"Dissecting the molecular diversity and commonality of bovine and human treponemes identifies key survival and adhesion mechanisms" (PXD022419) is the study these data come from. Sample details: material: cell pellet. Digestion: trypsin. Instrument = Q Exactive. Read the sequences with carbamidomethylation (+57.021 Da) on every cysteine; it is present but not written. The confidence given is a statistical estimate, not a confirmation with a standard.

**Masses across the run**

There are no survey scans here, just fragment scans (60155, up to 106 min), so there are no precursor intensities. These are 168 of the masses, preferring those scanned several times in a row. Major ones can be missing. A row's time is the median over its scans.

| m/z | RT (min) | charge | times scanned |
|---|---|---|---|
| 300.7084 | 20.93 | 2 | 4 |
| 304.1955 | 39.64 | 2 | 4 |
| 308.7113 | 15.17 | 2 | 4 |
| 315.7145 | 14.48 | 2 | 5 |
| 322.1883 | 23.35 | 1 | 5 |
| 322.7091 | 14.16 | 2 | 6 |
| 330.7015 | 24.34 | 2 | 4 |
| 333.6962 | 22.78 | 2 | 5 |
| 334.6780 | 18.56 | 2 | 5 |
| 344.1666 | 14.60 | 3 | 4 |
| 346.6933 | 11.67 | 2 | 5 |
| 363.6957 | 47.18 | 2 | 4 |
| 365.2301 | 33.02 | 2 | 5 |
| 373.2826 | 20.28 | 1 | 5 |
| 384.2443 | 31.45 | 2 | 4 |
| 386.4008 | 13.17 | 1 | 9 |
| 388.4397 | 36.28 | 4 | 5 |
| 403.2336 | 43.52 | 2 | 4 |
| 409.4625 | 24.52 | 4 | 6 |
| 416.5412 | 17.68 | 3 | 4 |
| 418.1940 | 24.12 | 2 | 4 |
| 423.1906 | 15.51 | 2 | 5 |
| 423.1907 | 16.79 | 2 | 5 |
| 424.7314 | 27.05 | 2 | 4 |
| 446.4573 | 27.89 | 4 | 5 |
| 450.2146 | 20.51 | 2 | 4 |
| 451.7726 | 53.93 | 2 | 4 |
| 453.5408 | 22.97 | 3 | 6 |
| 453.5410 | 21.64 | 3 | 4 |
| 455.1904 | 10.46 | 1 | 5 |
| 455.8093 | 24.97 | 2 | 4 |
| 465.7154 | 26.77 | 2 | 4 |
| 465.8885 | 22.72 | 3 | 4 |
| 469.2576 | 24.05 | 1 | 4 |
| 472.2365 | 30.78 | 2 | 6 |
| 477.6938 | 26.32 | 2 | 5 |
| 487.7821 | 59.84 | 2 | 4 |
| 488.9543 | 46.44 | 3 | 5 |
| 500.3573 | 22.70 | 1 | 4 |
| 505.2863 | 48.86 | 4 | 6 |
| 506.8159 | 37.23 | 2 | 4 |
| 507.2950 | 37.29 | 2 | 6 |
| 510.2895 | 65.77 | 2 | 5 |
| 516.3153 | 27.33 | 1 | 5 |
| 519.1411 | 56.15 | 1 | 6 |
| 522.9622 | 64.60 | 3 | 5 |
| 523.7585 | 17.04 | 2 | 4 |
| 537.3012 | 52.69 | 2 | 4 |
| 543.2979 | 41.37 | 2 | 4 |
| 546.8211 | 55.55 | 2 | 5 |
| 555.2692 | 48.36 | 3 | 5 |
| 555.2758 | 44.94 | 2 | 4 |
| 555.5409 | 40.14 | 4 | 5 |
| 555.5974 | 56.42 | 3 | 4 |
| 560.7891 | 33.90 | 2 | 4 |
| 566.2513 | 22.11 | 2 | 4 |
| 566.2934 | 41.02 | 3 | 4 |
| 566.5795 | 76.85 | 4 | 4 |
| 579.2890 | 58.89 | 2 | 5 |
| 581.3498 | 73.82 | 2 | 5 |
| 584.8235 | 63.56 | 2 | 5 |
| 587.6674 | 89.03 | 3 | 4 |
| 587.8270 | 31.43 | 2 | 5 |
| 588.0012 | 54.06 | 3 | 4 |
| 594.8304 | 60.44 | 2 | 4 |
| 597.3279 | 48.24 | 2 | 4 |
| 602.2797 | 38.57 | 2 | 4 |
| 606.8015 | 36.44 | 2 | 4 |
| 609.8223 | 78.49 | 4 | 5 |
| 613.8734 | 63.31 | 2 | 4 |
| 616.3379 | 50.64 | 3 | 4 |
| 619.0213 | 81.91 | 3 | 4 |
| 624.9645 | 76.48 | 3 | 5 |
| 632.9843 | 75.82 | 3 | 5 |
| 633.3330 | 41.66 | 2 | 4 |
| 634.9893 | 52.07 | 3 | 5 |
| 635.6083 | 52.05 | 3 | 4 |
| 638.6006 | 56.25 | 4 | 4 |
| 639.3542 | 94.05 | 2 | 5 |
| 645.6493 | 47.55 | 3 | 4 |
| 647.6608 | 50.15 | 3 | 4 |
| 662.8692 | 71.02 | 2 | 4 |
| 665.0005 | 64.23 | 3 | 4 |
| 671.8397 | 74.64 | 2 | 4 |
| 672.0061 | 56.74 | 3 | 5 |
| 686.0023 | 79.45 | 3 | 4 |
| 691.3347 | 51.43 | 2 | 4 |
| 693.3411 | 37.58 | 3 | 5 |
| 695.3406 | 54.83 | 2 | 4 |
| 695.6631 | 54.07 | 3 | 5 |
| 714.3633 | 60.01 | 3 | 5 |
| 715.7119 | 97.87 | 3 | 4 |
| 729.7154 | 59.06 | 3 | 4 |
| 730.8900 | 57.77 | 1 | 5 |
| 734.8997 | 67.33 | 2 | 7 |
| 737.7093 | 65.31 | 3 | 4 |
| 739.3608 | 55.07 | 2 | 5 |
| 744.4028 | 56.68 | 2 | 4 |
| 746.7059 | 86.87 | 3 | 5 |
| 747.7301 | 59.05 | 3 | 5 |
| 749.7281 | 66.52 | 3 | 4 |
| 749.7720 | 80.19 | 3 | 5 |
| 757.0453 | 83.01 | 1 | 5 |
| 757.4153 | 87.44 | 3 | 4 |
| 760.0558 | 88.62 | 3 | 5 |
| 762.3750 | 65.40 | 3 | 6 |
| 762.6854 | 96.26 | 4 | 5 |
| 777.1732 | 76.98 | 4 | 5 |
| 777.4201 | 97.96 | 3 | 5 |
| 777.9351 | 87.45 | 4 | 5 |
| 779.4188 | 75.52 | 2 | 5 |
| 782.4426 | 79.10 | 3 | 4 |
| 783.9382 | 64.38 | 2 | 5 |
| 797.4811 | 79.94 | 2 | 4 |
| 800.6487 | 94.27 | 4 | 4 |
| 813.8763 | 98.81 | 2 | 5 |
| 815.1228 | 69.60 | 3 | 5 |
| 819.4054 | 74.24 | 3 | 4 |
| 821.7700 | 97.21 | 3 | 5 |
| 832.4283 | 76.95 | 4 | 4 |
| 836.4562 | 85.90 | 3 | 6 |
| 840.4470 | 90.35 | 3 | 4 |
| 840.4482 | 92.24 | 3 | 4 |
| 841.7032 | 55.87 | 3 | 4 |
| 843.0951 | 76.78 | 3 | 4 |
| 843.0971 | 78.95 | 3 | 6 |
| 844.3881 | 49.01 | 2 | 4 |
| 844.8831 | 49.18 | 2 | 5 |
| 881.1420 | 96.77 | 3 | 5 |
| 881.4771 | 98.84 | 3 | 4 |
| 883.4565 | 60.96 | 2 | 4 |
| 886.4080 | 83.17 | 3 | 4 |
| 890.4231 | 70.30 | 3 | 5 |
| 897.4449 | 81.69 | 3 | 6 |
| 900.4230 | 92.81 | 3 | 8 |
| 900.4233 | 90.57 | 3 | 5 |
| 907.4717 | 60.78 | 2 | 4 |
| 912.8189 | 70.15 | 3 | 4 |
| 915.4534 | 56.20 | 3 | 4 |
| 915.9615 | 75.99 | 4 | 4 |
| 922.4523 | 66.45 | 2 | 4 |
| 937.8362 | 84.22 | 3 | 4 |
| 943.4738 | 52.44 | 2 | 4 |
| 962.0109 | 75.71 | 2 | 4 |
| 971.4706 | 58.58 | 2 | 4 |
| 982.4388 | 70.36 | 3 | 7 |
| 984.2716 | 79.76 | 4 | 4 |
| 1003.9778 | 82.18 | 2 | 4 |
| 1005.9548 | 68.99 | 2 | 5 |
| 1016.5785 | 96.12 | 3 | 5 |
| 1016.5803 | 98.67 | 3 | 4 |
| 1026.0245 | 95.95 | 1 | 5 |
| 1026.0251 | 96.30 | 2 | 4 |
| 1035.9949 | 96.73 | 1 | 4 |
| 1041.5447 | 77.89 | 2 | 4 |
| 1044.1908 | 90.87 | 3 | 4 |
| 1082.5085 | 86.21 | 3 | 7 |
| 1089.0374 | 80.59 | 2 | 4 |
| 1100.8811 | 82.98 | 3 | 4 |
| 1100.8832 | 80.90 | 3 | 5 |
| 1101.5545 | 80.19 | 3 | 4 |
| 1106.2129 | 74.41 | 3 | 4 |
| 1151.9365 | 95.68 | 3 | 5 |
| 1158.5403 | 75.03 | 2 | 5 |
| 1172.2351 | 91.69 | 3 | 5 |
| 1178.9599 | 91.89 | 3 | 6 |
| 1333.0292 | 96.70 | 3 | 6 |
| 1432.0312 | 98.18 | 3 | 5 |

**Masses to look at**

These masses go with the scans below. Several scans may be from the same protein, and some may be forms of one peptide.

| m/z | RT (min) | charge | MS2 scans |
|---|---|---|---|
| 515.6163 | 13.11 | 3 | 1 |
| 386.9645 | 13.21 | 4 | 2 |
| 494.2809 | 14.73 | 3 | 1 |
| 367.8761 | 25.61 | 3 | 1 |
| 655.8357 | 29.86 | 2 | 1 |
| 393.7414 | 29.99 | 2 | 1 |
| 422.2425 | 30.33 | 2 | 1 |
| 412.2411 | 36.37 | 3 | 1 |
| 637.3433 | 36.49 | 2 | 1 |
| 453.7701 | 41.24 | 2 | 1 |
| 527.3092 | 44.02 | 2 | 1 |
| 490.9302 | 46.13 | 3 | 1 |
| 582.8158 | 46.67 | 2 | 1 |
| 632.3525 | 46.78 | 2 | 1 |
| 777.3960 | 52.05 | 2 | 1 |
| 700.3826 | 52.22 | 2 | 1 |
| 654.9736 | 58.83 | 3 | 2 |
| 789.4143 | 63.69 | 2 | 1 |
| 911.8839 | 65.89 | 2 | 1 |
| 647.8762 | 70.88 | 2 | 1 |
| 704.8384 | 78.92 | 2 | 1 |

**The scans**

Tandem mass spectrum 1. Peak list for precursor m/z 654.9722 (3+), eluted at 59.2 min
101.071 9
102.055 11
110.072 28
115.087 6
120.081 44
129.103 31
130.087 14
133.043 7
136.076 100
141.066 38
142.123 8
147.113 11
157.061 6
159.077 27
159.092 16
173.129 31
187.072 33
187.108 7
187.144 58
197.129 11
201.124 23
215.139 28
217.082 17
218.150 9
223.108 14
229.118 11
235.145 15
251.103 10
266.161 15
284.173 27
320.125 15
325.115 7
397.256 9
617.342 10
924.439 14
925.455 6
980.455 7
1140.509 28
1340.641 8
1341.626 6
Possible identities:
- ADSSYVSLSEFCGYLHK [very strong, 99%]
Fragment annotation: y1 147.113, y2 284.173, y3 397.256, y5 617.342, y7 924.439, y9 1140.509, y11 1340.641, b2 187.072, y1-H2O 129.103, y1-NH3 130.087, y2-H2O 266.161, a2 159.077, internal SL-CO 173.129, internal VS 187.108, internal SL 201.124, internal SE 217.082, internal SY-CO 223.108, internal SY 251.103, imm(E) 102.055, imm(H) 110.072, imm(F) 120.081, imm(C(cam)) 133.043, imm(Y) 136.076

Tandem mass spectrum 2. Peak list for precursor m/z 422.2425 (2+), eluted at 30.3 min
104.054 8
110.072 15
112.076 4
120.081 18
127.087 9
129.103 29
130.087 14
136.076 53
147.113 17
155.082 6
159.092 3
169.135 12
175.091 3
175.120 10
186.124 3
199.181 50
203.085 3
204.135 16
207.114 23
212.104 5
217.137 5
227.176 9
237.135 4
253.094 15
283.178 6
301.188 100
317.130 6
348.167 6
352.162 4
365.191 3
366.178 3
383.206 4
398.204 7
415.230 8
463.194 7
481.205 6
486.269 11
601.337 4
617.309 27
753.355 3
Possible identities:
- LLMANPGK [very strong, 99%]
Fragment annotation: y1 147.113, y2 204.135, y3 301.188, y4 415.230, y5 486.269, y6 617.309, b2 227.176, y1-H2O 129.103, y1-NH3 130.087, y2-H2O 186.124, y3-H2O 283.178, y4-NH3 398.204, a2 199.181, internal PG-CO 127.087, internal PG 155.082, internal MA-CO 175.091, internal MA 203.085, internal NP 212.104, internal MAN 317.130, imm(M) 104.054

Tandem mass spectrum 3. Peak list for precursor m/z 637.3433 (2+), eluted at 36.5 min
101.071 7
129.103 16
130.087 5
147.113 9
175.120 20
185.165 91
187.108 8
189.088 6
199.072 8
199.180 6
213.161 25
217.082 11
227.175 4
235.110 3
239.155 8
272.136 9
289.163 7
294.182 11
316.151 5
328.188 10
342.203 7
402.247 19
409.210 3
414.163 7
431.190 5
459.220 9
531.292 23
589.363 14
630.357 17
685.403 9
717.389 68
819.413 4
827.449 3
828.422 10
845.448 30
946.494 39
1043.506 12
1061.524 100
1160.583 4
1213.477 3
Possible identities:
- LVDTQSVELNR [very strong, 99%]
Fragment annotation: y1 175.120, y2 289.163, y3 402.247, y4 531.292, y5 630.357, y6 717.389, y7 845.448, y8 946.494, y9 1061.524, y10 1160.583, b2 213.161, b3 328.188, y2-NH3 272.136, y7-NH3 828.422, y9-H2O 1043.506, a2 185.165, internal SV 187.108, internal DT-CO 189.088, internal DT-H2O 199.072, internal DT 217.082, internal VDT 316.151, internal VEL 342.203, imm(Q) 101.071

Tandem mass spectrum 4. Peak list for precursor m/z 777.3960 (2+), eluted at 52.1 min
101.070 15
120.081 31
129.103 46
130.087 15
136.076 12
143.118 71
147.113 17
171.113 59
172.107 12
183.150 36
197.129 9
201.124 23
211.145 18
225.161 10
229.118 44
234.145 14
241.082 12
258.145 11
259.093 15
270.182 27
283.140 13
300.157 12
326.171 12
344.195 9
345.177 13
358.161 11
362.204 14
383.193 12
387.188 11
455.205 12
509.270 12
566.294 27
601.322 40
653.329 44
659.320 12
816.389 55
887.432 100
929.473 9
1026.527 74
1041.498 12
Possible identities:
- GIVEEPIYSGFQSK [very strong, 99%]
Fragment annotation: y1 147.113, y2 234.145, y3 362.204, y4 509.270, y5 566.294, y6 653.329, y7 816.389, y8 929.473, y9 1026.527, b2 171.113, b3 270.182, y1-H2O 129.103, y1-NH3 130.087, y3-H2O 344.195, y3-NH3 345.177, a2 143.118, internal PI-CO 183.150, internal VE-CO 201.124, internal PI 211.145, internal VE 229.118, internal EE-H2O 241.082, internal EE 259.093, internal VEE 358.161, imm(Q) 101.070, imm(F) 120.081, imm(Y) 136.076
Probable second peptide in the scan: MIREEIDPGQAFIKVPVEEK (3+), giving y5 601.322, b5 659.320, b7 887.432, b9 1041.498

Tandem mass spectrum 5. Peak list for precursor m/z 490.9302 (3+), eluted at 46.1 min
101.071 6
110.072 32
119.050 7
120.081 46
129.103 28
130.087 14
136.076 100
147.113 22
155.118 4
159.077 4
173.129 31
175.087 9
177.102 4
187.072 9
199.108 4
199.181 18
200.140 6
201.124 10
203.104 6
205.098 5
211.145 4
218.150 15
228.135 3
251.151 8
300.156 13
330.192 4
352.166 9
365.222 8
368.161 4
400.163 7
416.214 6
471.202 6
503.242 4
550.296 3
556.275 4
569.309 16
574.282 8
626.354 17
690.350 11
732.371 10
Possible identities:
- DFHALQNANISIK [strong, 90%]
Fragment annotation: y1 147.113, b3 400.163, b4 471.202, y1-H2O 129.103, y1-NH3 130.087, imm(Q) 101.071, imm(H) 110.072, imm(F) 120.081
Probable second peptide in the scan: KSASEAYYGFFAK (3+), giving y2 218.150, b5 503.242, y5 569.309, b6 574.282, y6 732.371

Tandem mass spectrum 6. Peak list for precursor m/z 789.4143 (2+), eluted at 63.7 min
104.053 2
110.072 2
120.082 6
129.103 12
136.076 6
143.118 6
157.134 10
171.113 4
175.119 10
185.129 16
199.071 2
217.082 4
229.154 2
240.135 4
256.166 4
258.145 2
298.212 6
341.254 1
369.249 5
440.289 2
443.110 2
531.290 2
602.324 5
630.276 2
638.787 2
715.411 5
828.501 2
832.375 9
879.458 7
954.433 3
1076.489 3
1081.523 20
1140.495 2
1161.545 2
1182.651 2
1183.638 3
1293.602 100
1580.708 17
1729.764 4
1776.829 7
Possible identities:
- GLSEESFLLAVQER [very strong, 99%]
Fragment annotation: y1 175.119, y4 531.290, y5 602.324, y6 715.411, y7 828.501, b2 171.113, b3 258.145, b3-H2O 240.135, a2 143.118, imm(F) 120.082
Probable second peptide in the scan: LAIALAEKEGADM(ox)LMATDPDSDRFACAVR (4+), giving b2 185.129, b3 298.212, b4 369.249, y7 879.458, y9 1081.523, y11 1293.602, y14 1580.708

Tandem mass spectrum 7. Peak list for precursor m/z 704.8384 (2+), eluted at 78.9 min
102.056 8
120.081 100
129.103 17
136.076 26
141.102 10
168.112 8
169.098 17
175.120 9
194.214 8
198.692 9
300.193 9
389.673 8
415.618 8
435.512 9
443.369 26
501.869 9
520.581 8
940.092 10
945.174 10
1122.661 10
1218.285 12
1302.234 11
Possible identities: unidentified

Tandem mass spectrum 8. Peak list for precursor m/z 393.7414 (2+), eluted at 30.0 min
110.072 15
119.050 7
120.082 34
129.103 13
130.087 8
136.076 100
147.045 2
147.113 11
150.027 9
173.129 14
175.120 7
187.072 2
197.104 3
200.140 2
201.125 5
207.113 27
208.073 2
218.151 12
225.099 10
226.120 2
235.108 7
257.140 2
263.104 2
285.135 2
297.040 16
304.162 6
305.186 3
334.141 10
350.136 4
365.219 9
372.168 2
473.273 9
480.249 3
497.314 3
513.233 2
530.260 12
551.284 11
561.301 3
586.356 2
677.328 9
Possible identities:
- SLIPAGTK [strong, 90%]
Fragment annotation: y1 147.113, y3 305.186, y5 473.273, y6 586.356, b2 201.125, y1-H2O 129.103, y1-NH3 130.087, a2 173.129

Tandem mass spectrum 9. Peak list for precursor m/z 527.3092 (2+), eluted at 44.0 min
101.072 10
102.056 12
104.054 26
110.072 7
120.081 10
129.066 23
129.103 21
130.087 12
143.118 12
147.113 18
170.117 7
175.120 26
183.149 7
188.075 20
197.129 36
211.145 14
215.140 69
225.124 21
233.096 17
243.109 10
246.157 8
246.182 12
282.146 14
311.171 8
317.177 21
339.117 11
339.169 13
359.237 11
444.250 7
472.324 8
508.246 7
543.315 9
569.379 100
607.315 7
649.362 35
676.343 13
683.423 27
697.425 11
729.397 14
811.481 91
Possible identities:
- EIGANPLLAR [very strong, 99%]
Fragment annotation: y1 175.120, y2 246.157, y4 472.324, y5 569.379, y6 683.423, y8 811.481, b2-H2O 225.124, b3-H2O 282.146, a1 102.056, a2 215.140, internal GA-CO 101.072, internal GA 129.066, internal PL-CO 183.149, internal PL 211.145, internal GAN 243.109

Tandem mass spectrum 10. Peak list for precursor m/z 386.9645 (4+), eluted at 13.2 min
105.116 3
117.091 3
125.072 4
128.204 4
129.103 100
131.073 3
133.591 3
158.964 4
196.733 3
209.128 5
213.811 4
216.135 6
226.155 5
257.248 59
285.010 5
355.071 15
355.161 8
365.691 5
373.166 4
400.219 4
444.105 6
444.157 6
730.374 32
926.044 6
Possible identities:
- KPSSTVSKPEQTQK [weak, 60%]
Fragment annotation: y6 730.374, y6++ 365.691, b2 226.155, b4 400.219, y1-H2O 129.103, b2-NH3 209.128

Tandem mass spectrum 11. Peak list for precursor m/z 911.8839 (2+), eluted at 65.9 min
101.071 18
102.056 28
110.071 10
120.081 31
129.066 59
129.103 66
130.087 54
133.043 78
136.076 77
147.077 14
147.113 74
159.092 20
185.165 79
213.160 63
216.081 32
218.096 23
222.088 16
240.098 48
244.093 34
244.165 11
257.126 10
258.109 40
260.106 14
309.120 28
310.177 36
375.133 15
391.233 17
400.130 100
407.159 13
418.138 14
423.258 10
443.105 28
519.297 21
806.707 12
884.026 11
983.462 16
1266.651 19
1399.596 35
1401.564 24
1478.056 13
Possible identities:
- EQCMQYWYDQMLK [very strong, 99%]
Fragment annotation: y1 147.113, y3 391.233, y4 519.297, y7 983.462, b2 258.109, b3 418.138, y1-H2O 129.103, y1-NH3 130.087, b2-H2O 240.098, b3-H2O 400.130, a1 102.056, internal DQM 375.133, internal YDQ 407.159, imm(Q) 101.071, imm(C(cam)) 133.043, imm(Y) 136.076, imm(W) 159.092

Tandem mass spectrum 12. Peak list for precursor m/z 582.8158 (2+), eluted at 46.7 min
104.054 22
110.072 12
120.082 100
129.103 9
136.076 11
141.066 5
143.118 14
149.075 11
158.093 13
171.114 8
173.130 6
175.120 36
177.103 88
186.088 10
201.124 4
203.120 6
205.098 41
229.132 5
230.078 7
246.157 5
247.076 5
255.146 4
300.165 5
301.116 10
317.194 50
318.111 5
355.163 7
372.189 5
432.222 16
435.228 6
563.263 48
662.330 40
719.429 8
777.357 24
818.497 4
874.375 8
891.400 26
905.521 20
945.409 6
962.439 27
Possible identities:
- MQSVNAVFIR [strong, 90%]
Fragment annotation: y1 175.120, y6 719.429, y7 818.497, y8 905.521, y1-NH3 158.093, internal SVNA 372.189, imm(M) 104.054, imm(F) 120.082
Probable second peptide in the scan: GFANDVMDAAR (2+), giving b2 205.098, y2 246.157, y3 317.194, y4 432.222, y5 563.263, y6 662.330, y7 777.357, y8 891.400, y9 962.439

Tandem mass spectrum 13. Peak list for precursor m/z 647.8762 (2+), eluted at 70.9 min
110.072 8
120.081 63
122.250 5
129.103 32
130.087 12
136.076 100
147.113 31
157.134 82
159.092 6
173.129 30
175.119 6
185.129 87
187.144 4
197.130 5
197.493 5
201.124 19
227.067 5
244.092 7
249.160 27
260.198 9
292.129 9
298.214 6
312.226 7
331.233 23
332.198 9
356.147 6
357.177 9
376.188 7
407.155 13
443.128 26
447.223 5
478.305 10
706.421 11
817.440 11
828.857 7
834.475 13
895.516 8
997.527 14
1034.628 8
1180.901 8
Possible identities:
- LALYQDLFALK [very strong, 99%]
Fragment annotation: y1 147.113, y2 260.198, y3 331.233, y4 478.305, y6 706.421, y7 834.475, y8 997.527, b2 185.129, b3 298.214, b7 817.440, y1-H2O 129.103, y1-NH3 130.087, a2 157.134, internal QD 244.092, internal YQ 292.129, internal LFA 332.198, internal QDL 357.177, internal DLF 376.188, internal YQD 407.155, internal DLFA 447.223, imm(F) 120.081, imm(Y) 136.076

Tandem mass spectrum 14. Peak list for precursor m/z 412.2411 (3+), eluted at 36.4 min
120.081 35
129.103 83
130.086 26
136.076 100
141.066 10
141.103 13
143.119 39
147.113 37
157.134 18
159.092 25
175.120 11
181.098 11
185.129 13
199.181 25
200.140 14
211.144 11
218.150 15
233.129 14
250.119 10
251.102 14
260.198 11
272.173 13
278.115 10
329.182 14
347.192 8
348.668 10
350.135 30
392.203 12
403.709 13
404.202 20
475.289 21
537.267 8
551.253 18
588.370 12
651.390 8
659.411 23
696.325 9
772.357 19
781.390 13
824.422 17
Possible identities:
- ILADYAIKEAK [very strong, 99%]
Fragment annotation: y1 147.113, y2 218.150, y3 347.192, y4 475.289, y5 588.370, y6 659.411, y1-H2O 129.103, y1-NH3 130.086, y2-H2O 200.140, y3-H2O 329.182, a2 199.181, internal ADY 350.135, imm(Y) 136.076

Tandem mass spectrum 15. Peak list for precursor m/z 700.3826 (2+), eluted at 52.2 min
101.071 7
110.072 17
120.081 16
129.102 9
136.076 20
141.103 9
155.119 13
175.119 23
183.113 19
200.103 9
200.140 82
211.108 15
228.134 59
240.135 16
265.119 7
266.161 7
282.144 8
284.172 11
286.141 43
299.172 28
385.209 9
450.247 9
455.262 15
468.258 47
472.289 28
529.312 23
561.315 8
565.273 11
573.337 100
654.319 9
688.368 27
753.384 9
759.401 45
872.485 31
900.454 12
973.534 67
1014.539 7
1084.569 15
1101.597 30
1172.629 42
Possible identities:
- NLAQTLADTPSLR [very strong, 99%]
Fragment annotation: y1 175.119, y4 472.289, y5 573.337, y6 688.368, y7 759.401, y8 872.485, y9 973.534, y10 1101.597, y11 1172.629, b2 228.134, b3 299.172, y4-NH3 455.262, y10-NH3 1084.569, b2-NH3 211.108, b3-NH3 282.144, a2 200.140, internal AQ 200.103, internal TPS 286.141, imm(Q) 101.071

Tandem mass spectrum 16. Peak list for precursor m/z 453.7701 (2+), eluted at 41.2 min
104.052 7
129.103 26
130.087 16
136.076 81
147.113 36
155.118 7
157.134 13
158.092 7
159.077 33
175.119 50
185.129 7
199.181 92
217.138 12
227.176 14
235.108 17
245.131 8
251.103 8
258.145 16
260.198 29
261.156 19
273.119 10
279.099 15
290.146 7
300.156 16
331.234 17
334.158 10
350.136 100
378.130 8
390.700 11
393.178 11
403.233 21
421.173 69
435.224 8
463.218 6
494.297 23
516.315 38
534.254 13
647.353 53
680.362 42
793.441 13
Compared with scan 14, the neutral mass is about 328.18 Da lighter. The peaks in common include scan 14's y1. Shifted by that mass: that scan's y5 to 260.198 (y2 here), y6 to 331.234 (y3 here).
Possible identities:
- ILADYAIK [very strong, 99%]
Fragment annotation: y1 147.113, y2 260.198, y3 331.234, y4 494.297, y6 680.362, y7 793.441, b2 227.176, y1-H2O 129.103, y1-NH3 130.087, a2 199.181, internal LAD 300.156, internal ADY 350.136, internal ADYA 421.173, internal LADY 463.218, imm(Y) 136.076
Probable second peptide in the scan: TGVMLIDR (2+), giving b2 159.077, y1 175.119, b3 258.145, y2 290.146, y3 403.233, y4 516.315, y5 647.353

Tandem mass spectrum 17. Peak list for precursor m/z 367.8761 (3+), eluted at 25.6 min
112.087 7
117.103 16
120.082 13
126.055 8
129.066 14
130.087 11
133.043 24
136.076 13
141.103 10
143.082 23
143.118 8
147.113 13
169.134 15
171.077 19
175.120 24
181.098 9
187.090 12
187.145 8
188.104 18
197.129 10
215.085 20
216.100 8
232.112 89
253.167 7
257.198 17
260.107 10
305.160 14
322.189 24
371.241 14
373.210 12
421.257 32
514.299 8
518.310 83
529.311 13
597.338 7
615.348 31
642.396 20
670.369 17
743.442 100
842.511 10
Possible identities:
- VCVTIRPEK [very strong, 99%]
Fragment annotation: y1 147.113, y3 373.210, y4 529.311, y5 642.396, y6 743.442, y7 842.511, b2 260.107, y1-NH3 130.087, a2 232.112, internal TIR 371.241, imm(R-NH3) 112.087, imm(C(cam)) 133.043

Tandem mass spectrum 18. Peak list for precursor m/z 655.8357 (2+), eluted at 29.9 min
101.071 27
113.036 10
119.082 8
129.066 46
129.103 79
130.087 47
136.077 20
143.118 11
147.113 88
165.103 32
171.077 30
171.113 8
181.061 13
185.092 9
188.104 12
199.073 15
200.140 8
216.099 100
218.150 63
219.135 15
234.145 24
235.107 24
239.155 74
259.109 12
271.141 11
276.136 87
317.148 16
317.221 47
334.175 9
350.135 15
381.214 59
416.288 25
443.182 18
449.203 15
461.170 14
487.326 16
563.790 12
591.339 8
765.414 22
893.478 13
Possible identities:
- TNTTQDYAVVAK [very strong, 99%]
Fragment annotation: y1 147.113, y2 218.150, y3 317.221, y4 416.288, y5 487.326, y7 765.414, y8 893.478, b2 216.099, b3 317.148, y1-H2O 129.103, y1-NH3 130.087, y2-H2O 200.140, b2-NH3 199.073, a2 188.104, internal AV-CO 143.118, internal AV 171.113, internal YA 235.107, internal YAV 334.175, internal DYA 350.135, internal DYAV 449.203, imm(Q) 101.071, imm(Y) 136.077

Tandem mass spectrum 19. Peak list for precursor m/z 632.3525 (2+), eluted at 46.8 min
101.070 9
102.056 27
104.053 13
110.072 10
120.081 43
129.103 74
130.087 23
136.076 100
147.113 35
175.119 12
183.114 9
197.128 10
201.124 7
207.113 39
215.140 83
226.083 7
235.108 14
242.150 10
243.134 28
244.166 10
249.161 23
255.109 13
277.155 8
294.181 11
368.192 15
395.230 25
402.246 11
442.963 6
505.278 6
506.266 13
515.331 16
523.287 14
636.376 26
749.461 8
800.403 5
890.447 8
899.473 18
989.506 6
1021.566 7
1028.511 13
Possible identities:
- LENGTIIQTFK [very strong, 99%]
Fragment annotation: y1 147.113, y2 294.181, y3 395.230, y4 523.287, y5 636.376, y6 749.461, y9 1021.566, b2 243.134, y1-H2O 129.103, y1-NH3 130.087, y2-NH3 277.155, y4-H2O 505.278, y4-NH3 506.266, a2 215.140, internal IQ 242.150, imm(Q) 101.070, imm(E) 102.056, imm(F) 120.081

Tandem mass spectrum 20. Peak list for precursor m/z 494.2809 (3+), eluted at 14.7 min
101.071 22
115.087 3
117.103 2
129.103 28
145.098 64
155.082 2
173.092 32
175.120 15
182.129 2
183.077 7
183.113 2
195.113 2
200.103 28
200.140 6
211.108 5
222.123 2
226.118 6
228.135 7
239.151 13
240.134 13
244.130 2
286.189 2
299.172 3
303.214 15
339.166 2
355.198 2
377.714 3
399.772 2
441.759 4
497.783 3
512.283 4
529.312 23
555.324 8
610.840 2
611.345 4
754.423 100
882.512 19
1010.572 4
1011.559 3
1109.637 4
Possible identities:
- TAAQVQKPQPEKR [very strong, 99%]
Fragment annotation: y1 175.120, y2 303.214, y4 529.312, y6 754.423, y6++ 377.714, y7 882.512, y7++ 441.759, y8 1010.572, y9 1109.637, y9++ 555.324, b2 173.092, b3 244.130, y2-NH3 286.189, y4-NH3 512.283, y10-NH3++ 610.840, b2-H2O 155.082, b3-H2O 226.118, b7-H2O++ 355.198, a2 145.098, internal AQ 200.103, internal QV-CO 200.140, internal QV 228.135, internal AQV 299.172, imm(Q) 101.071

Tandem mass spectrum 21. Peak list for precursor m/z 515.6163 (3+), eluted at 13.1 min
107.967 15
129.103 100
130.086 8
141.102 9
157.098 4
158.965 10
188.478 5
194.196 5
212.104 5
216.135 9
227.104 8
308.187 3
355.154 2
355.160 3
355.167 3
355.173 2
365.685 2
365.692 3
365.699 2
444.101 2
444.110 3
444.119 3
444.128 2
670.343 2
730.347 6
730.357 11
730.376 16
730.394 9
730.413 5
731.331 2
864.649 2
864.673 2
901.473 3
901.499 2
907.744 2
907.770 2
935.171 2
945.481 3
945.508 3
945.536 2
Possible identities:
- KPSSTVSKPEQTQK [weak, 60%]
Fragment annotation: y6 730.376, y6++ 365.692, y8 945.508, b3++ 157.098, y1-H2O 129.103, y1-NH3 130.086, b7-NH3 670.343

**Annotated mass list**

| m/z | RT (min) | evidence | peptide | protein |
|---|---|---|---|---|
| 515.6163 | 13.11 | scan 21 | KPSSTVSKPEQTQK (uncertain) | GerMN domain-containing protein (A0A0B7GW23), if the peptide is right |
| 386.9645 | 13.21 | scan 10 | KPSSTVSKPEQTQK (uncertain) | GerMN domain-containing protein (A0A0B7GW23), if the peptide is right |
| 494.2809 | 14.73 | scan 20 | TAAQVQKPQPEKR | GerMN domain-containing protein (A0A0B7GW23) |
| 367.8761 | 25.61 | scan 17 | VCVTIRPEK | potA |
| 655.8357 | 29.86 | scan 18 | TNTTQDYAVVAK | HDIG domain-containing protein (A0AAE6IW35) |
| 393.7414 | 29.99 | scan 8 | SLIPAGTK | GerMN domain-containing protein (A0A0B7GW23) |
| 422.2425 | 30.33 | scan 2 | LLMANPGK | Uncharacterized protein (A0A0B7GW28) |
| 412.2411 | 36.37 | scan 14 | ILADYAIKEAK | DUF1700 domain-containing protein (A0A0B7GS69) |
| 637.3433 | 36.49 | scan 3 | LVDTQSVELNR | Uncharacterized protein (A0A0B7GW28) |
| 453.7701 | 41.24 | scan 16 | ILADYAIK | DUF1700 domain-containing protein (A0A0B7GS69) |
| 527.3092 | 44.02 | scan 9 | EIGANPLLAR | HDIG domain-containing protein (A0AAE6IW35) |
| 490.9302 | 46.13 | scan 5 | DFHALQNANISIK | potA |
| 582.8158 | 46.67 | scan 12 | MQSVNAVFIR | HDIG domain-containing protein (A0AAE6IW35) |
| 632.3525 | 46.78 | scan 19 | LENGTIIQTFK | potA |
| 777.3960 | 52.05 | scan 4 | GIVEEPIYSGFQSK | potA |
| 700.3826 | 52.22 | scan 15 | NLAQTLADTPSLR | Uncharacterized protein (A0A0B7GW28) |
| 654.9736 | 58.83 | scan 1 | ADSSYVSLSEFCGYLHK | Uncharacterized protein (A0A0B7GW28) |
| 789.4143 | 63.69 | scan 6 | GLSEESFLLAVQER | HDIG domain-containing protein (A0AAE6IW35) |
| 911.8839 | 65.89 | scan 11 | EQCMQYWYDQMLK | Uncharacterized protein (A0A0B7GW28) |
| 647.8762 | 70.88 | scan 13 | LALYQDLFALK | Uncharacterized protein (A0A0B7GW28) |
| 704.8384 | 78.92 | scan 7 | no label | - |

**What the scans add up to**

- Scans 1, 2, 3, 11, 13 and 15: 6 peptides of Uncharacterized protein (FUT82_06750, A0A0B7GW28, Treponema phagedenis). These scans cover residues 18-34, 192-199, 376-388, 434-444, 451-461 and 587-599 of its 623 residues.
- Scans 4, 5, 17 and 19: 4 peptides of Spermidine/putrescine import ATP-binding protein PotA (potA, A0AAF1DBD2, Treponema phagedenis). These scans cover residues 17-29, 284-292, 312-325 and 330-340 of its 375 residues.
- Scans 6, 9, 12 and 18: 4 peptides of HDIG domain-containing protein (FUT82_15085, A0AAE6IW35, Treponema phagedenis). These scans cover residues 91-100, 126-139, 199-210 and 544-553 of its 753 residues.
- Scans 8 and 20: 2 peptides of GerMN domain-containing protein (TPHV1_150047, A0A0B7GW23, Treponema phagedenis). These scans cover residues 171-183 and 236-243 of its 320 residues. Scans 10 and 21 may belong here too.
- Scans 14 and 16: 2 peptides of DUF1700 domain-containing protein (FUT82_05000, A0A0B7GS69, Treponema phagedenis). These scans cover residues 58-68 of its 178 residues.